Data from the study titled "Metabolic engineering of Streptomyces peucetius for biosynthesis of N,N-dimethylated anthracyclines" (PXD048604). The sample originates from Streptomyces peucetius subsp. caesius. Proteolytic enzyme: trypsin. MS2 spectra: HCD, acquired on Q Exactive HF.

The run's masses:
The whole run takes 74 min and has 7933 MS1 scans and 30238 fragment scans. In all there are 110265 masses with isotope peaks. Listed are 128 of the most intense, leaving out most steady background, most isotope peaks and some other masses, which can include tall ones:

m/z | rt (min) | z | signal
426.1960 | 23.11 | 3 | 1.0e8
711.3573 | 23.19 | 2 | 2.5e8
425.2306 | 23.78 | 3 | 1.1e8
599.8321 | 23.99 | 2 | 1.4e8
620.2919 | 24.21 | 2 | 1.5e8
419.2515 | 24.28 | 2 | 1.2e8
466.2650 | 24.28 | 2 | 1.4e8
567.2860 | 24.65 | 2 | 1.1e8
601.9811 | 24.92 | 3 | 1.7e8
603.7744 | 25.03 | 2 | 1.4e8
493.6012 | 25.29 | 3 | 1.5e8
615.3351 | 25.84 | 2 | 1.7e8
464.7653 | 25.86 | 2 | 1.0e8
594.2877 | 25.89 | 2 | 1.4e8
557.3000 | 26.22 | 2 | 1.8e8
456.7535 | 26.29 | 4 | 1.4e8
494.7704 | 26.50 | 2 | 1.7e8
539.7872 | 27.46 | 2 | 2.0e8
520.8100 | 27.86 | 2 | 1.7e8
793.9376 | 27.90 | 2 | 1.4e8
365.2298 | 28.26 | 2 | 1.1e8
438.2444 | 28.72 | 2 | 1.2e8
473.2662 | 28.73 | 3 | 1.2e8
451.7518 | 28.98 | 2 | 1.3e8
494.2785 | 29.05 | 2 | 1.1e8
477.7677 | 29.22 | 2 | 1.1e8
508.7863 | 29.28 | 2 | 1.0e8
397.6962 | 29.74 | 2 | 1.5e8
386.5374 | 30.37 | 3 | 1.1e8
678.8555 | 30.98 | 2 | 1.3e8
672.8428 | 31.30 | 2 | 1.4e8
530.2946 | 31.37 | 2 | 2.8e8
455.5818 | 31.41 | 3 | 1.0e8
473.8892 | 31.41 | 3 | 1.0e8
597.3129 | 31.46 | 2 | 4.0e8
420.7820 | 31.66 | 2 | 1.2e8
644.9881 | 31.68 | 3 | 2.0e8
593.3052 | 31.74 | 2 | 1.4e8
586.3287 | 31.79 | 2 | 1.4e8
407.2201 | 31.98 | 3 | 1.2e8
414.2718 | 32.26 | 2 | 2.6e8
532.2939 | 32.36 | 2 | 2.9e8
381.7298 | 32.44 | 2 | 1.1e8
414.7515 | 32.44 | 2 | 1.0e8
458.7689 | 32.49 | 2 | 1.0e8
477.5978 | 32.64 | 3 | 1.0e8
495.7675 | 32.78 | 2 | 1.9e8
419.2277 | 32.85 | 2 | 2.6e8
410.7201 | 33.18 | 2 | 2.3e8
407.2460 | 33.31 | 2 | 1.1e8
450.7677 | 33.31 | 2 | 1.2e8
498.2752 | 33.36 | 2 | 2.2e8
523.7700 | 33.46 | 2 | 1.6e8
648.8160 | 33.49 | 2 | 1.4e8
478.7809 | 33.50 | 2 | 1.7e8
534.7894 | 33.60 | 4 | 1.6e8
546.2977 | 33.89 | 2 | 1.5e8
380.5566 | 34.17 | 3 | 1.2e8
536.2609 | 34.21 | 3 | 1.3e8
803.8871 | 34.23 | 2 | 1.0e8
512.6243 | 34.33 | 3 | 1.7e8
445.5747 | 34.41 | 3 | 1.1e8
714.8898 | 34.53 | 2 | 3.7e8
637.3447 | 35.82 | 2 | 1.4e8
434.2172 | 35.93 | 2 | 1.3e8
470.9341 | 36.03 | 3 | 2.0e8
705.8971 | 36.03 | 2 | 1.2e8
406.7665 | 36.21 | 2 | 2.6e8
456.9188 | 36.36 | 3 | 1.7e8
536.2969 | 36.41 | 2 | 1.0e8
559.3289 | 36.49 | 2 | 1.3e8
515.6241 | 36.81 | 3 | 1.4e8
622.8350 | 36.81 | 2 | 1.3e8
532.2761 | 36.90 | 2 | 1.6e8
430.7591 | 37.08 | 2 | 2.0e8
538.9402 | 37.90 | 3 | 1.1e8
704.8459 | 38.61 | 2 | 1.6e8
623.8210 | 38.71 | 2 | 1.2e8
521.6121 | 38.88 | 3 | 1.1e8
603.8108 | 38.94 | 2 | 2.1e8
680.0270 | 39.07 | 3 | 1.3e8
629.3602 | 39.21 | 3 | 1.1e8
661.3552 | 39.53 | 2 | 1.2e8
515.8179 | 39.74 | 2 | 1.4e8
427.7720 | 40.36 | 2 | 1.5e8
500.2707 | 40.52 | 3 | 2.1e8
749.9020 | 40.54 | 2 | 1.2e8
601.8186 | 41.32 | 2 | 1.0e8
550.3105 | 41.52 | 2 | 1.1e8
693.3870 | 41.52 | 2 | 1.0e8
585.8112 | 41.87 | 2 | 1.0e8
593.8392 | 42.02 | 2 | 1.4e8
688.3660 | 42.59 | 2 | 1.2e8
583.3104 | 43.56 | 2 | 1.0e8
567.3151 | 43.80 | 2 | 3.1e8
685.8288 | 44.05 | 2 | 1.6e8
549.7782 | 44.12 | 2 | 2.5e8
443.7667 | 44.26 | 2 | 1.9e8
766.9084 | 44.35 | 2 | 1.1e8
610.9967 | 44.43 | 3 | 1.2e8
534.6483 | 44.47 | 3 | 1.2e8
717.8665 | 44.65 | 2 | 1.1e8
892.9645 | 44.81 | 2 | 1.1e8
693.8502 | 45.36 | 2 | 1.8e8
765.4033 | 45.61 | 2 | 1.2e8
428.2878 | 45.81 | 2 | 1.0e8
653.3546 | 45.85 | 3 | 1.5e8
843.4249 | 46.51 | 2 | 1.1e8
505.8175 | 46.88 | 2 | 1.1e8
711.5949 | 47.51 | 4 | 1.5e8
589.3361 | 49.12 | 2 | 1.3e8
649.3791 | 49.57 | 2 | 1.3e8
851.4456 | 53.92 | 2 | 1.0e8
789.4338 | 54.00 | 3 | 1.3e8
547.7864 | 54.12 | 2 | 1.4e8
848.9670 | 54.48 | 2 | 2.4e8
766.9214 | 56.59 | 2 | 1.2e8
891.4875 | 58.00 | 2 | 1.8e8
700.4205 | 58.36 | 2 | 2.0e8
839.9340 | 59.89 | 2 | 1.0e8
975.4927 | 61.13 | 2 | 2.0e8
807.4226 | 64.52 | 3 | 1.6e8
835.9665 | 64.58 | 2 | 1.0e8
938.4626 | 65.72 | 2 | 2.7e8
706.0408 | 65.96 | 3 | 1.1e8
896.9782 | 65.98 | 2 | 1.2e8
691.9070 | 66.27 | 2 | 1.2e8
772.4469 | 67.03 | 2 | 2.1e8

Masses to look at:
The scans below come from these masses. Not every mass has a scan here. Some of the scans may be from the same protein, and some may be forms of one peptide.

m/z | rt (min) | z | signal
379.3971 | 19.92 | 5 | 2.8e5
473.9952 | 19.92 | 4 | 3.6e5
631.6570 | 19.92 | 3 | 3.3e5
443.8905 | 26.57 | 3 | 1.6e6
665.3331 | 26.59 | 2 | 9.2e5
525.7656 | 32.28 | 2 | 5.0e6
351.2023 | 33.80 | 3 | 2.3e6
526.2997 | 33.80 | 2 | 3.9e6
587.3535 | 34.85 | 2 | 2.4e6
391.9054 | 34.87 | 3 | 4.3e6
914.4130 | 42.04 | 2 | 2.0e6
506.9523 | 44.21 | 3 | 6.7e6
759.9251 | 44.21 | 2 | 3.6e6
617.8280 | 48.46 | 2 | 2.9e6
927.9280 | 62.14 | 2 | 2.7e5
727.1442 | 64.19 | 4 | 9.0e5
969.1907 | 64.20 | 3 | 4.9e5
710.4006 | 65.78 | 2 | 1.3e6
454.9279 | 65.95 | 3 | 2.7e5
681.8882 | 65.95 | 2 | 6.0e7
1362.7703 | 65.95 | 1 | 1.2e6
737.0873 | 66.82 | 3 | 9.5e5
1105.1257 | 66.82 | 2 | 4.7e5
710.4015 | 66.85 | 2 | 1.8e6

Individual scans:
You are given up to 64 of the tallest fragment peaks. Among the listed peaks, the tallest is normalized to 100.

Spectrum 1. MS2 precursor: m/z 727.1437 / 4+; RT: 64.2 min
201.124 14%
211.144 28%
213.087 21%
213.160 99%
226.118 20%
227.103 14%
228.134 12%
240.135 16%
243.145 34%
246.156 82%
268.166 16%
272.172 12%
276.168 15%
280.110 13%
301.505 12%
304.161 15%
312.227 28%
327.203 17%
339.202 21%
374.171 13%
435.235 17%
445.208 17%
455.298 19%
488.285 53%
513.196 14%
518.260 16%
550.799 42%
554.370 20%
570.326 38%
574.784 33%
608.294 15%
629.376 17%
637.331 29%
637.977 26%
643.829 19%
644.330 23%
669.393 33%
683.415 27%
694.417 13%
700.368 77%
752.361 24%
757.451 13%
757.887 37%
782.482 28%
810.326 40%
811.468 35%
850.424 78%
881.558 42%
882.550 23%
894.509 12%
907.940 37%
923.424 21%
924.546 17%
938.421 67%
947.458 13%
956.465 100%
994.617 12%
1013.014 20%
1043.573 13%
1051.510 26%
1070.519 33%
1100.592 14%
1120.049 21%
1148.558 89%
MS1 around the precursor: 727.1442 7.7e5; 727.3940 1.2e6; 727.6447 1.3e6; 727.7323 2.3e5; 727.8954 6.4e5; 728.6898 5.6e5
Peptide call: IVVLNKVDIPDGQDLADMIRPDLEAR [very high]
Labelled peaks:
211.144 IP internal
213.087 PD internal
213.160 b2
228.134 LN internal
243.145 NK internal
246.156 y2
312.227 b3
327.203 VLN internal
455.298 VLNK internal
488.285 y4
513.196 PDGQD internal
550.799 y9++
637.977 y17+++
643.829 y11++
644.330 y11++ isotope
700.368 y6
757.887 y13++
850.424 y15++
881.558 b8
907.940 y16++
947.458 y17-H2O++
956.465 y17++
994.617 b9
1013.014 y18++
1070.519 y19++
1100.592 y9
1120.049 y20++

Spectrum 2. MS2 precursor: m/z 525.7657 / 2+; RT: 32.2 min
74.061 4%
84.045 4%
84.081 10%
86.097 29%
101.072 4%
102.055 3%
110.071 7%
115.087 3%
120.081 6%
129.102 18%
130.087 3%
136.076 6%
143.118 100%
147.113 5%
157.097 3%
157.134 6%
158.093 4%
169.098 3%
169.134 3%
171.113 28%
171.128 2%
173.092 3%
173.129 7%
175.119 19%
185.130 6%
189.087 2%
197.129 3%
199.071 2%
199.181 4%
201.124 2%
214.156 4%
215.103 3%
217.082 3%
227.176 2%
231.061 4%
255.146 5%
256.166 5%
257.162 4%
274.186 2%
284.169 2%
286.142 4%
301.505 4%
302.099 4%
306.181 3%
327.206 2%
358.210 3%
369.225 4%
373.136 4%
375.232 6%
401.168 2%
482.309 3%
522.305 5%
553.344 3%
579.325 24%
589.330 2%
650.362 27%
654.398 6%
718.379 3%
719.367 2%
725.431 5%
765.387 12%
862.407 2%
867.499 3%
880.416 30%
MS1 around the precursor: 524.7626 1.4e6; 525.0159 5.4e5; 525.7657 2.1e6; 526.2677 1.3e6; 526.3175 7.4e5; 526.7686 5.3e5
Peptide call: AVDDAGFTVR [very high]
Labelled peaks:
74.061 immonium T
120.081 immonium F
143.118 a2
158.093 y1-NH3
171.113 b2
173.129 TV-CO internal
175.119 y1
201.124 TV internal
215.103 VD internal
231.061 DD internal
257.162 y2-NH3
274.186 y2
286.142 b3
302.099 DDA internal
358.210 y3-NH3
375.232 y3
401.168 b4
522.305 y4
579.325 y5
650.362 y6
765.387 y7
862.407 y8-H2O
880.416 y8

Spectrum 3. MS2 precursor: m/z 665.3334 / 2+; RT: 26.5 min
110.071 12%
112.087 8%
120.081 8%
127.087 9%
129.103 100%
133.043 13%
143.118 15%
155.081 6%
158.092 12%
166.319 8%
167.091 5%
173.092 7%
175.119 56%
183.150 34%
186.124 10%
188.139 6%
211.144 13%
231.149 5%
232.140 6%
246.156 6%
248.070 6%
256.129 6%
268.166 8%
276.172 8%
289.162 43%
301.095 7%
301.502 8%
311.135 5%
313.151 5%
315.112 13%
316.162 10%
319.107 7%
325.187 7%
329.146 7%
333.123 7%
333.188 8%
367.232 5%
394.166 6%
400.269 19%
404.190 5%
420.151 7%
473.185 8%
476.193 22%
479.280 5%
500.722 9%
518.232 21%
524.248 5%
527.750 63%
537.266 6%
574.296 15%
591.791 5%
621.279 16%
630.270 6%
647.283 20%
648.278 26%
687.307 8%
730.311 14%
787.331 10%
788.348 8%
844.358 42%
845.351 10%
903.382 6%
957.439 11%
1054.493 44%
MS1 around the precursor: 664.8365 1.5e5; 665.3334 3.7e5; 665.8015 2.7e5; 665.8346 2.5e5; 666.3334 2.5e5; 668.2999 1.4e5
Peptide call: FKPLGGPDGGN(+0.98)GGR [very high]
Labelled peaks:
112.087 immonium R-NH3
120.081 immonium F
158.092 y1-NH3
175.119 y1
232.140 y2
268.166 PLG internal
276.172 b2
289.162 y3
325.187 PLGG internal
394.166 y9++
404.190 y4
518.232 y6
527.750 y12++
537.266 PLGGPD internal
591.791 y13++
730.311 y8
787.331 y9
844.358 y10
957.439 y11
1054.493 y12

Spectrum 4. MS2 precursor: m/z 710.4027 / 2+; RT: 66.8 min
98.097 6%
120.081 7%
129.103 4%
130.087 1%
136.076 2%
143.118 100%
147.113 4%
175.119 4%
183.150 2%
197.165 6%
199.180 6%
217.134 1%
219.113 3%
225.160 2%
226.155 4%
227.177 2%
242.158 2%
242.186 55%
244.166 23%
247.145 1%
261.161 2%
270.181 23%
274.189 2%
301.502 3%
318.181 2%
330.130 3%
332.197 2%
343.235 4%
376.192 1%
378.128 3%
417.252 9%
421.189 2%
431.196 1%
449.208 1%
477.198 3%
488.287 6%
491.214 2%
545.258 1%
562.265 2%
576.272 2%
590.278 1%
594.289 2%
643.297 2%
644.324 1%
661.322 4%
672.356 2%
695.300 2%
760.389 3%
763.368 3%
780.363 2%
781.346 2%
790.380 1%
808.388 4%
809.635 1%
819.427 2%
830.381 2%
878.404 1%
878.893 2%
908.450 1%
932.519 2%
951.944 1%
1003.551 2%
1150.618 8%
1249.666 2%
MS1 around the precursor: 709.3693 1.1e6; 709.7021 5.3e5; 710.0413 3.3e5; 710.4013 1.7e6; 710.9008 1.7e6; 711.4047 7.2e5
Peptide call: (+57.02)-IVFALFDDVVPK [moderate]
Labelled peaks:
120.081 immonium F
129.103 y1-H2O
130.087 y1-NH3
143.118 a1
147.113 y1
219.113 FA internal
226.155 y2-H2O
242.186 a2
244.166 y2
247.145 VF internal
261.161 LF internal
270.181 b2
318.181 VFA internal
330.130 DDV internal
332.197 FAL internal
343.235 y3
378.128 FDD internal
417.252 b3
477.198 FDDV internal
488.287 b4
491.214 LFDD internal
672.356 y6
819.427 y7
932.519 y8
1003.551 y9
1150.618 y10

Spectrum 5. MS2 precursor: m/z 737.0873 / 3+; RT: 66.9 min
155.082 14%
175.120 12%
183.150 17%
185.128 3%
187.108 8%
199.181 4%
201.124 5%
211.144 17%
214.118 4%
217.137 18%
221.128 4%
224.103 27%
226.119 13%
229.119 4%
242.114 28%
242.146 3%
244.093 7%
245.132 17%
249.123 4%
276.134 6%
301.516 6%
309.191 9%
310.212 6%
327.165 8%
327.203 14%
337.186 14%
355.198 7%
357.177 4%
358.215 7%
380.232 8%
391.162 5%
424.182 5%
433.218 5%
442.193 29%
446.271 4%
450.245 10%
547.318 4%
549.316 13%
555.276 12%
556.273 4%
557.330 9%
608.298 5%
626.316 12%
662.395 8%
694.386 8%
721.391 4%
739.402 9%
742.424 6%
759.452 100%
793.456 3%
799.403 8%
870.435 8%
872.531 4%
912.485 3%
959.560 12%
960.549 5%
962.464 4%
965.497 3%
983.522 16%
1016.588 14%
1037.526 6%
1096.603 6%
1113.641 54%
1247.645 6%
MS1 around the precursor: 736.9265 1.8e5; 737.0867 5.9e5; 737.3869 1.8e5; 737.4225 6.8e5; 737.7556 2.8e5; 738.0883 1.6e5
Peptide call: MLLPQTDIALPGSLPLVFQR [very high]
Labelled peaks:
155.082 PG internal
175.120 y1
183.150 LP-CO internal
185.128 IA internal
201.124 SL internal
211.144 LP internal
217.137 a2
224.103 PGS-H2O internal
226.119 PQ internal
229.119 DI internal
242.114 PGS internal
245.132 b2
276.134 FQ internal
310.212 PLV internal
327.165 PQT internal
355.198 LPGS internal
358.215 b3
380.232 y6++
433.218 y3-NH3
442.193 PQTD internal
450.245 y3
549.316 y4
555.276 PQTDI internal
557.330 y10++
626.316 PQTDIA internal
662.395 y5
742.424 y6-NH3
759.452 y6
799.403 b7
872.531 y7
912.485 b8
959.560 y8
983.522 b9
1016.588 y9
1096.603 b10
1113.641 y10

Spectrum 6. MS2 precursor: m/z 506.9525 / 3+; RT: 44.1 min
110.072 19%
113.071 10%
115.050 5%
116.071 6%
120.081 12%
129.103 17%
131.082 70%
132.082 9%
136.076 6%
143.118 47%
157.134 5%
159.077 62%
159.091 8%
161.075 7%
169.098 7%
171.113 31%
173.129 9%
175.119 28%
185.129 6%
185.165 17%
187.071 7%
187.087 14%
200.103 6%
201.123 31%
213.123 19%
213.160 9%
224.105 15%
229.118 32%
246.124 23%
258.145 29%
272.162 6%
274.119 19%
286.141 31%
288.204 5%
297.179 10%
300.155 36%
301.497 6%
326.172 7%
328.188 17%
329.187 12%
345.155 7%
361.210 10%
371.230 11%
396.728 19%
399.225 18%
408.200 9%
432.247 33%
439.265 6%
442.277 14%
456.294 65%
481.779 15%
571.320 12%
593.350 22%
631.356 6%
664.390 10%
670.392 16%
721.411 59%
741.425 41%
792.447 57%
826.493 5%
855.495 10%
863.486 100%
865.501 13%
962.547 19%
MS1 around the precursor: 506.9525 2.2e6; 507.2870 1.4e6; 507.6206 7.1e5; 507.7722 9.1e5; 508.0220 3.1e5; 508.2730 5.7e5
Peptide call: SAVADLVAAGAHPALR [very high]
Labelled peaks:
110.072 immonium H
131.082 a2
143.118 AV-CO internal
157.134 AL-CO internal
159.077 b2
169.098 PA internal
171.113 AV internal
175.119 y1
185.129 AL internal
185.165 LV-CO internal
187.071 AD internal
200.103 AAG internal
201.123 DL-CO internal
213.160 LV internal
229.118 DL internal
258.145 b3
286.141 VAD internal
288.204 y2
297.179 y5++
300.155 ADL internal
328.188 DLV internal
361.210 y7++
396.728 y8++
399.225 VADL internal
432.247 y9++
439.265 y4-NH3
456.294 y4
481.779 y10++
593.350 y5
631.356 y13++
664.390 y6
721.411 y7
792.447 y8
863.486 y9
962.547 y10
Another precursor seems to contribute: SWAVELGPR (2+), giving b2 274.119, b3 345.155, y4 442.277, y5 571.320, y6 670.392, y7 741.425

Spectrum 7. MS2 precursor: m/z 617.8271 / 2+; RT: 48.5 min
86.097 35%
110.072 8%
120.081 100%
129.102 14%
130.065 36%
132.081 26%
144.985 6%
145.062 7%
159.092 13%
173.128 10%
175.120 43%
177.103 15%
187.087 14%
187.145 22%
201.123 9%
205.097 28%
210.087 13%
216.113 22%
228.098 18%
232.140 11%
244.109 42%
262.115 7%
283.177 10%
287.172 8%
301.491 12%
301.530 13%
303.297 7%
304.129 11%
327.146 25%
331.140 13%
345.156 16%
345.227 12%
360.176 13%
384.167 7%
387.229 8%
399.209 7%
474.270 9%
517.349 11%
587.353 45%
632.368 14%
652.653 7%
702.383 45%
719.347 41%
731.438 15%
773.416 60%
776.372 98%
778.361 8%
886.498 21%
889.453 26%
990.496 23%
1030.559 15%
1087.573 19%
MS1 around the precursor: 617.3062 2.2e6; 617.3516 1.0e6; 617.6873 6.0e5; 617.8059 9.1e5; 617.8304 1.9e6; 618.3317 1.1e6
Peptide call: FGGSLADLEAVR [very high]
Labelled peaks:
86.097 immonium L/I
120.081 immonium F
145.062 GS internal
173.128 SL-CO internal
175.120 y1
177.103 a2
187.087 b2-H2O
201.123 SL internal
205.097 b2
244.109 b3-H2O
262.115 b3
331.140 b4-H2O
345.227 y3
474.270 y4
587.353 y5
702.383 y6
773.416 y7
886.498 y8
1030.559 y10
1087.573 y11
Another precursor seems to contribute: GWTLGPNFEGR (2+), giving y2 232.140, b3 345.156, y6 719.347, y7 776.372, y8 889.453

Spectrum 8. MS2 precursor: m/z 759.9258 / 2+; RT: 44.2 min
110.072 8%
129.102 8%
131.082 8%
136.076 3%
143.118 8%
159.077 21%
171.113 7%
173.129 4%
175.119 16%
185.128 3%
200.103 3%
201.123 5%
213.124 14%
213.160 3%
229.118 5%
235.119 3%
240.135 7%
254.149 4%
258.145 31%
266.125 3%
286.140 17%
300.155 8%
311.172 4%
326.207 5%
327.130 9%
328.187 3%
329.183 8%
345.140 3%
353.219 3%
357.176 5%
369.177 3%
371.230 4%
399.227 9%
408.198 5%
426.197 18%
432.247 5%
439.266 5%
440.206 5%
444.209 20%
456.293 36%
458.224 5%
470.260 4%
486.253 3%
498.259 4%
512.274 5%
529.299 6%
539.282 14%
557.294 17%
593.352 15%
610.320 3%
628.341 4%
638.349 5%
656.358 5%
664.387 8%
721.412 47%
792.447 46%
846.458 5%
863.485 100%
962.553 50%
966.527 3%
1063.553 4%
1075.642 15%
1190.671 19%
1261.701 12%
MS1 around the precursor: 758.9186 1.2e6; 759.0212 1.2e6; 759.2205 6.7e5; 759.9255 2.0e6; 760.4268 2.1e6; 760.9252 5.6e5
The same neutral mass as scan 6, in a different charge state and at about the same time. Shared peaks include that scan's y4, y5, y6, y7, y8, y9, y9++ and y10.
Peptide call: SAVADLVAAGAHPALR [very high]
Labelled peaks:
110.072 immonium H
131.082 a2
143.118 AV-CO internal
159.077 b2
171.113 AV internal
175.119 y1
185.128 AL internal
200.103 AAG internal
201.123 DL-CO internal
213.160 LV internal
229.118 DL internal
235.119 HP internal
240.135 b3-H2O
258.145 b3
266.125 GAH internal
286.140 VAD internal
300.155 ADL internal
311.172 b4-H2O
328.187 DLV internal
329.183 b4
357.176 AVAD internal
399.227 VADL internal
426.197 b5-H2O
432.247 y9++
439.266 y4-NH3
444.209 b5
456.293 y4
529.299 a6
539.282 b6-H2O
557.294 b6
593.352 y5
638.349 b7-H2O
656.358 b7
664.387 y6
721.412 y7
792.447 y8
846.458 y9-NH3
863.485 y9
962.553 y10
1063.553 b12
1075.642 y11
1190.671 y12
1261.701 y13

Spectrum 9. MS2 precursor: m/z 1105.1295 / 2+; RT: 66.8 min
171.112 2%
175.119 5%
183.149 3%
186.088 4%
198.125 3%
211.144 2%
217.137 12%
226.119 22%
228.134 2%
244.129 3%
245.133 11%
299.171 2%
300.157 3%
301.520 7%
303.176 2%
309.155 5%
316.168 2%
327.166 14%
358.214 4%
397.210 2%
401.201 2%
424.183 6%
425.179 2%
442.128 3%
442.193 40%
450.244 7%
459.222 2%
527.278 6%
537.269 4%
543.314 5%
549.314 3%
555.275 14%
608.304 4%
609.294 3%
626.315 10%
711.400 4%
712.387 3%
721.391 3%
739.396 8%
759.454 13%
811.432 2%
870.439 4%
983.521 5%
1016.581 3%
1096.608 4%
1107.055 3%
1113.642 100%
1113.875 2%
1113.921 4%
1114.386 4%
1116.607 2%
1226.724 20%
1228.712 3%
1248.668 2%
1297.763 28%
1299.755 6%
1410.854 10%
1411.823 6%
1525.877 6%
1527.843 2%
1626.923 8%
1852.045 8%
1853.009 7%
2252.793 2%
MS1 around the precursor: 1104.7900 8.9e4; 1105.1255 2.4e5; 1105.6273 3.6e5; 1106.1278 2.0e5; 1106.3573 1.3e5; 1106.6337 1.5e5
The same neutral mass as scan 5, in a different charge state and at about the same time. Recurring here: scan 5's b9, b10, y1, y3, y4, y6, y9 and y10.
Peptide call: MLLPQTDIALPGSLPLVFQR [very high]
Labelled peaks:
175.119 y1
183.149 LP-CO internal
198.125 PQ-CO internal
211.144 LP internal
217.137 a2
226.119 PQ internal
245.133 b2
300.157 DIA internal
303.176 y2
309.155 PQT-H2O internal
327.166 PQT internal
358.214 b3
401.201 TDIA internal
442.193 PQTD internal
450.244 y3
549.314 y4
555.275 PQTDI internal
626.315 PQTDIA internal
759.454 y6
983.521 b9
1016.581 y9
1096.608 b10
1113.642 y10
1226.724 y11
1297.763 y12
1410.854 y13
1525.877 y14
1626.923 y15
1852.045 y17

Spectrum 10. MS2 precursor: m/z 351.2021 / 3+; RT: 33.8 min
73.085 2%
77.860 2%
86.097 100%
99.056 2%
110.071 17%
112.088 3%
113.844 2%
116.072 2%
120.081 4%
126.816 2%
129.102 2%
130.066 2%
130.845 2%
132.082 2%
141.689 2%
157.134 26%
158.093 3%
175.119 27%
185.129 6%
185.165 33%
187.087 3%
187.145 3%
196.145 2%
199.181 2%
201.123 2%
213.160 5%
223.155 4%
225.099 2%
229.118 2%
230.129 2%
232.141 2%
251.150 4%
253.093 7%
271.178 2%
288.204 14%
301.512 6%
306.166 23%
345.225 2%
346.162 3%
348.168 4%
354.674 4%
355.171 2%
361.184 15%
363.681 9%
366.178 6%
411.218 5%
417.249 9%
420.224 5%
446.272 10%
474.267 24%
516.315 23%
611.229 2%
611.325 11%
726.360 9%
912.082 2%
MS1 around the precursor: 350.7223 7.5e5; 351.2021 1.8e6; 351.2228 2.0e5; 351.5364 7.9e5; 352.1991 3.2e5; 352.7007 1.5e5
Peptide call: LVIDHLADR [very high]
Labelled peaks:
86.097 immonium L/I
110.071 immonium H
112.088 immonium R-NH3
157.134 LA-CO internal
158.093 y1-NH3
175.119 y1
185.129 LA internal
185.165 a2
201.123 ID-CO internal
213.160 b2
223.155 HL-CO internal
225.099 DH-CO internal
229.118 ID internal
251.150 HL internal
253.093 DH internal
306.166 y5++
354.674 y6-H2O++
355.171 y6-NH3++
361.184 y3
363.681 y6++
366.178 IDH internal
411.218 y7-H2O++
420.224 y7++
474.267 y4
611.325 y5
726.360 y6

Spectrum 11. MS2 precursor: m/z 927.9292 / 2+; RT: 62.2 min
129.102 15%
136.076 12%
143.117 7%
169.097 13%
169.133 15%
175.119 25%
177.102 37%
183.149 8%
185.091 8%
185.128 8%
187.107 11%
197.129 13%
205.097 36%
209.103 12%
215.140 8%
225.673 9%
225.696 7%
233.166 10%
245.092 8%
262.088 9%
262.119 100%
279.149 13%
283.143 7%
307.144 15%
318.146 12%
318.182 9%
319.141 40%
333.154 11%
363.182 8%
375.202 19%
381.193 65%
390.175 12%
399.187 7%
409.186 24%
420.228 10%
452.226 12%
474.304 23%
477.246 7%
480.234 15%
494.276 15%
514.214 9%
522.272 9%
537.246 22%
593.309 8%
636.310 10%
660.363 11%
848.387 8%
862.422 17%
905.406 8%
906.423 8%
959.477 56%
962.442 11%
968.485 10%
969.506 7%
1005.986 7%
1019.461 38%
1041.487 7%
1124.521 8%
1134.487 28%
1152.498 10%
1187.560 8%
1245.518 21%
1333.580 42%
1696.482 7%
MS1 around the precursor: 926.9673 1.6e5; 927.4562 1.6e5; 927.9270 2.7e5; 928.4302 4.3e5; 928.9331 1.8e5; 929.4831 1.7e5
Peptide call: GFGFIAQDGGGPDVFAHY [very high]
Labelled peaks:
136.076 immonium Y
177.102 a2
185.128 IA internal
205.097 b2
209.103 AH internal
262.119 b3
318.182 GFI internal
319.141 y2
381.193 a4
390.175 y3
409.186 b4
494.276 a5
522.272 b5
537.246 y4
593.309 b6
636.310 y5
848.387 y7
905.406 y8
962.442 y9
1019.461 y10
1134.487 y11
1245.518 y12-NH3
1333.580 y13

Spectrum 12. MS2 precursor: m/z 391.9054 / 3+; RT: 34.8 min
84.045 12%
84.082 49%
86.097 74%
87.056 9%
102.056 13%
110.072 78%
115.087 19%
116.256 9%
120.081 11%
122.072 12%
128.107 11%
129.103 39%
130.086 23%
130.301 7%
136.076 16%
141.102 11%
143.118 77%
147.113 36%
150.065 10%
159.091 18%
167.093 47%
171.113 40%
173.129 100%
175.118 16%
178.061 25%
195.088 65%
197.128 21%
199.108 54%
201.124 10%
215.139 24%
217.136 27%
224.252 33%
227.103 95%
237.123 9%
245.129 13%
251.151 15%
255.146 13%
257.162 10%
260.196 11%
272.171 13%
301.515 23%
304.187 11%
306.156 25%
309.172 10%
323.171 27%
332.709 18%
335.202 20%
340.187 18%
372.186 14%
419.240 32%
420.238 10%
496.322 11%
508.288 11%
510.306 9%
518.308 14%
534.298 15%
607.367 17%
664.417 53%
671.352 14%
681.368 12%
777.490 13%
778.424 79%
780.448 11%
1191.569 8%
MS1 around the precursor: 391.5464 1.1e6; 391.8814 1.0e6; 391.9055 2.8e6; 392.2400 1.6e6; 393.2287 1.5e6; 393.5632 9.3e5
Peptide call: VAPEIPAHIVK [very high]
Labelled peaks:
84.045 immonium E-H2O
84.082 immonium K-NH3
86.097 immonium L/I
102.056 immonium E
110.072 immonium H
129.103 y1-H2O
130.086 y1-NH3
143.118 a2
147.113 y1
171.113 b2
306.156 PAH internal
332.709 y6++
335.202 y9+++
340.187 PEI internal
419.240 IPAH internal
496.322 y4
518.308 PAHIV internal
664.417 y6
777.490 y7

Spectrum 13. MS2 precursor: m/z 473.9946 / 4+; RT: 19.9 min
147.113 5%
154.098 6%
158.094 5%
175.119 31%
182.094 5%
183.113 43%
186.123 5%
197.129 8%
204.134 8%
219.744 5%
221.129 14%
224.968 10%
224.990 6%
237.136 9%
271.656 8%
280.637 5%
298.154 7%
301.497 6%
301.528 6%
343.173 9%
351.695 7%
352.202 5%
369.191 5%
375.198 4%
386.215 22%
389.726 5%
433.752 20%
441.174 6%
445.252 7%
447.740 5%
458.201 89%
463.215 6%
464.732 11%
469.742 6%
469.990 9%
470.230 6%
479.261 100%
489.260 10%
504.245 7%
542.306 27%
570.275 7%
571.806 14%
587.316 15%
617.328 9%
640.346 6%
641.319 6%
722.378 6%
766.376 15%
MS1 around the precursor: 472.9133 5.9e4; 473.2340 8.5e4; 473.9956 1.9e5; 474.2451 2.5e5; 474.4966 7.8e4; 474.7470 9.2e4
Peptide call: RGEDHRFEAPRPAAQR [high]
Labelled peaks:
158.094 y1-NH3
175.119 y1
271.656 y5++
343.173 b3
433.752 y8++
441.174 b4-NH3
445.252 y4
458.201 b4
469.742 parent-NH3++++
469.990 parent-NH3++++ isotope
479.261 y12+++
542.306 y5
570.275 HRFE internal
571.806 y10++

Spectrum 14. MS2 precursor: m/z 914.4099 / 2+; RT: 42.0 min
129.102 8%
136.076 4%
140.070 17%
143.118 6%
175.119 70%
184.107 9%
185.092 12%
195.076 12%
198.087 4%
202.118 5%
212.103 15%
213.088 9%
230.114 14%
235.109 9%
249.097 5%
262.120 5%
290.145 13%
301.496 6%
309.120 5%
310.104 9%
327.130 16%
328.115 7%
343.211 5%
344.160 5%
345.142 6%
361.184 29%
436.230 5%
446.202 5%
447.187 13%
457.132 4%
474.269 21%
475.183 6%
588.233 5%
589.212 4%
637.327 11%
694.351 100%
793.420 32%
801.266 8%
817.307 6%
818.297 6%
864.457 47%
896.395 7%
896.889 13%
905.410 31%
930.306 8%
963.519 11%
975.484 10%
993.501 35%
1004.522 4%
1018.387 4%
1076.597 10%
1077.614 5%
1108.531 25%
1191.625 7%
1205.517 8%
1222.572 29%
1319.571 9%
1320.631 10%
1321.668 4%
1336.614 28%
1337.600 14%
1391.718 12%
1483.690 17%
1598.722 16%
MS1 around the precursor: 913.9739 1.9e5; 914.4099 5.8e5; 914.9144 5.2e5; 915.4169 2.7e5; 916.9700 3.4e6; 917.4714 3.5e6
Peptide call: QTDFNNDEAVGYLADR [very high]
Labelled peaks:
136.076 immonium Y
175.119 y1
202.118 a2
212.103 b2-H2O
213.088 b2-NH3
230.114 b2
262.120 FN internal
290.145 y2
327.130 b3-H2O
328.115 b3-NH3
344.160 y3-NH3
345.142 b3
361.184 y3
474.269 y4
475.183 b4-NH3
637.327 y5
694.351 y6
793.420 y7
817.307 b7-H2O
818.297 b7-NH3
864.457 y8
905.410 parent-H2O++
975.484 y9-H2O
993.501 y9
1018.387 b9-NH3
1108.531 y10
1222.572 y11
1319.571 y12-NH3
1336.614 y12
1483.690 y13
1598.722 y14

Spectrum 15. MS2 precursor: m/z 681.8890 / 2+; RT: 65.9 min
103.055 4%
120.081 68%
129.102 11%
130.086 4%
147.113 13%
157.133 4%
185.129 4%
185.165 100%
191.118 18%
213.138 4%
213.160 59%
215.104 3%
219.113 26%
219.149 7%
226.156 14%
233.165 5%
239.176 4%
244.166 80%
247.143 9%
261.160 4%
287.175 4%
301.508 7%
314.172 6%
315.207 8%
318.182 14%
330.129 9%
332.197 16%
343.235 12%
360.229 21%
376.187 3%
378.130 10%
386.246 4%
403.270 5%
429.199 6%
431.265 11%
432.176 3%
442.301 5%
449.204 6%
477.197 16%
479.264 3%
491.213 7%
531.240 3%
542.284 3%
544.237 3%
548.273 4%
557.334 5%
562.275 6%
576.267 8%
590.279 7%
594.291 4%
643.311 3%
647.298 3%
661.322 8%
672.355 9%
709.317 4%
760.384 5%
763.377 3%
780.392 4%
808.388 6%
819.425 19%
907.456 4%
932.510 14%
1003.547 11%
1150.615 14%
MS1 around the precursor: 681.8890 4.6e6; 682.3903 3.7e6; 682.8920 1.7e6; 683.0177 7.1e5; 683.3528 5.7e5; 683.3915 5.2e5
Peptide call: IVFALFDDVVPK [very high]
Labelled peaks:
120.081 immonium F
129.102 y1-H2O
130.086 y1-NH3
147.113 y1
157.133 AL-CO internal
185.129 AL internal
185.165 a2
191.118 FA-CO internal
213.160 b2
215.104 DV internal
219.113 FA internal
219.149 VF-CO internal
226.156 y2-H2O
233.165 LF-CO internal
244.166 y2
247.143 VF internal
261.160 LF internal
314.172 DVV internal
318.182 VFA internal
330.129 DDV internal
332.197 FAL internal
343.235 y3
360.229 b3
376.187 LFD internal
378.130 FDD internal
403.270 a4
429.199 DDVV internal
431.265 b4
442.301 y4
477.197 FDDV internal
479.264 FALF internal
491.213 LFDD internal
557.334 y5
672.355 y6
819.425 y7
932.510 y8
1003.547 y9
1150.615 y10

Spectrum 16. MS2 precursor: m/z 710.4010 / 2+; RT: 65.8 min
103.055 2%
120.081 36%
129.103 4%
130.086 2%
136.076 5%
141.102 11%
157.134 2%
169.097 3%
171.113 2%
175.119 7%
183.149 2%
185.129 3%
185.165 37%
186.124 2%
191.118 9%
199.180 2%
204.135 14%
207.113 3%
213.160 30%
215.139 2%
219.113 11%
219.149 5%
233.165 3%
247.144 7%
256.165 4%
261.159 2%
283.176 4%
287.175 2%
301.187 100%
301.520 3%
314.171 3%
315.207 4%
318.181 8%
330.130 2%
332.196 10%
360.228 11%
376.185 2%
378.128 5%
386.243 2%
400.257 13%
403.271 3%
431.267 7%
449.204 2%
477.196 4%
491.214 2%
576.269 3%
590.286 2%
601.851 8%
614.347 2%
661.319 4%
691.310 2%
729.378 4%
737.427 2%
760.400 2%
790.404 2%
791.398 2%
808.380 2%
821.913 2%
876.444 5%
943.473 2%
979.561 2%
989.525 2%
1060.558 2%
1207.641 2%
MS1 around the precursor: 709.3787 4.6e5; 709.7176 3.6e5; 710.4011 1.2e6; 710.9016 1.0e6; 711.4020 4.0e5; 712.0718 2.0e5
Peptide call: unknown

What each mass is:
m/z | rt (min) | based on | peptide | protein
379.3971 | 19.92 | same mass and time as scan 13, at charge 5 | RGEDHRFEAPRPAAQR | obgE
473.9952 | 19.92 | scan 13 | RGEDHRFEAPRPAAQR | obgE
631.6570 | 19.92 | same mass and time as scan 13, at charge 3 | RGEDHRFEAPRPAAQR | obgE
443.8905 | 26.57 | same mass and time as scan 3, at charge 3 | FKPLGGPDGGN(+0.98)GGR | obgE
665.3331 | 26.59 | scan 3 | FKPLGGPDGGN(+0.98)GGR | obgE
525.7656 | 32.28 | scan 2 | AVDDAGFTVR | obgE
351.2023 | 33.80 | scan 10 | LVIDHLADR | -
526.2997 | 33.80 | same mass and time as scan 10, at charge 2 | LVIDHLADR | -
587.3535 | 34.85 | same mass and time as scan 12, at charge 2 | VAPEIPAHIVK | trpC
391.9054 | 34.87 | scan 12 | VAPEIPAHIVK | trpC
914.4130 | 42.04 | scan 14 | QTDFNNDEAVGYLADR | obgE
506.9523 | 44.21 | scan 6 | SAVADLVAAGAHPALR | trpC
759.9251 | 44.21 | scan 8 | SAVADLVAAGAHPALR | trpC
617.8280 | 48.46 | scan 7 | FGGSLADLEAVR | trpC
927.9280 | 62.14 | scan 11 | GFGFIAQDGGGPDVFAHY | -
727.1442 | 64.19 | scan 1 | IVVLNKVDIPDGQDLADMIRPDLEAR | obgE
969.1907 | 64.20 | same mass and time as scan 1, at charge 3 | IVVLNKVDIPDGQDLADMIRPDLEAR | obgE
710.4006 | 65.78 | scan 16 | unassigned | -
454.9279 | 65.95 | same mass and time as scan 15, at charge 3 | IVFALFDDVVPK | -
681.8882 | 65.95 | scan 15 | IVFALFDDVVPK | -
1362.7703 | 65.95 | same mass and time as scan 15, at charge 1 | IVFALFDDVVPK | -
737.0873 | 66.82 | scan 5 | MLLPQTDIALPGSLPLVFQR | -
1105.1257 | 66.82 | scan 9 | MLLPQTDIALPGSLPLVFQR | -
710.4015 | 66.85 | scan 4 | (+57.02)-IVFALFDDVVPK (uncertain) | -

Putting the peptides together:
- Scans 1, 2, 3, 13 and 14: 5 peptides of GTPase Obg (obgE, A0ABY6I544). These scans cover residues 29-42, 278-303, 350-359, 379-394 and 442-457 of its 478 residues.
- Scans 6, 7, 8 and 12: 3 peptides of Indole-3-glycerol phosphate synthase (trpC, A0ABY6I6V4). These scans cover residues 95-106, 203-213 and 250-265 of its 269 residues.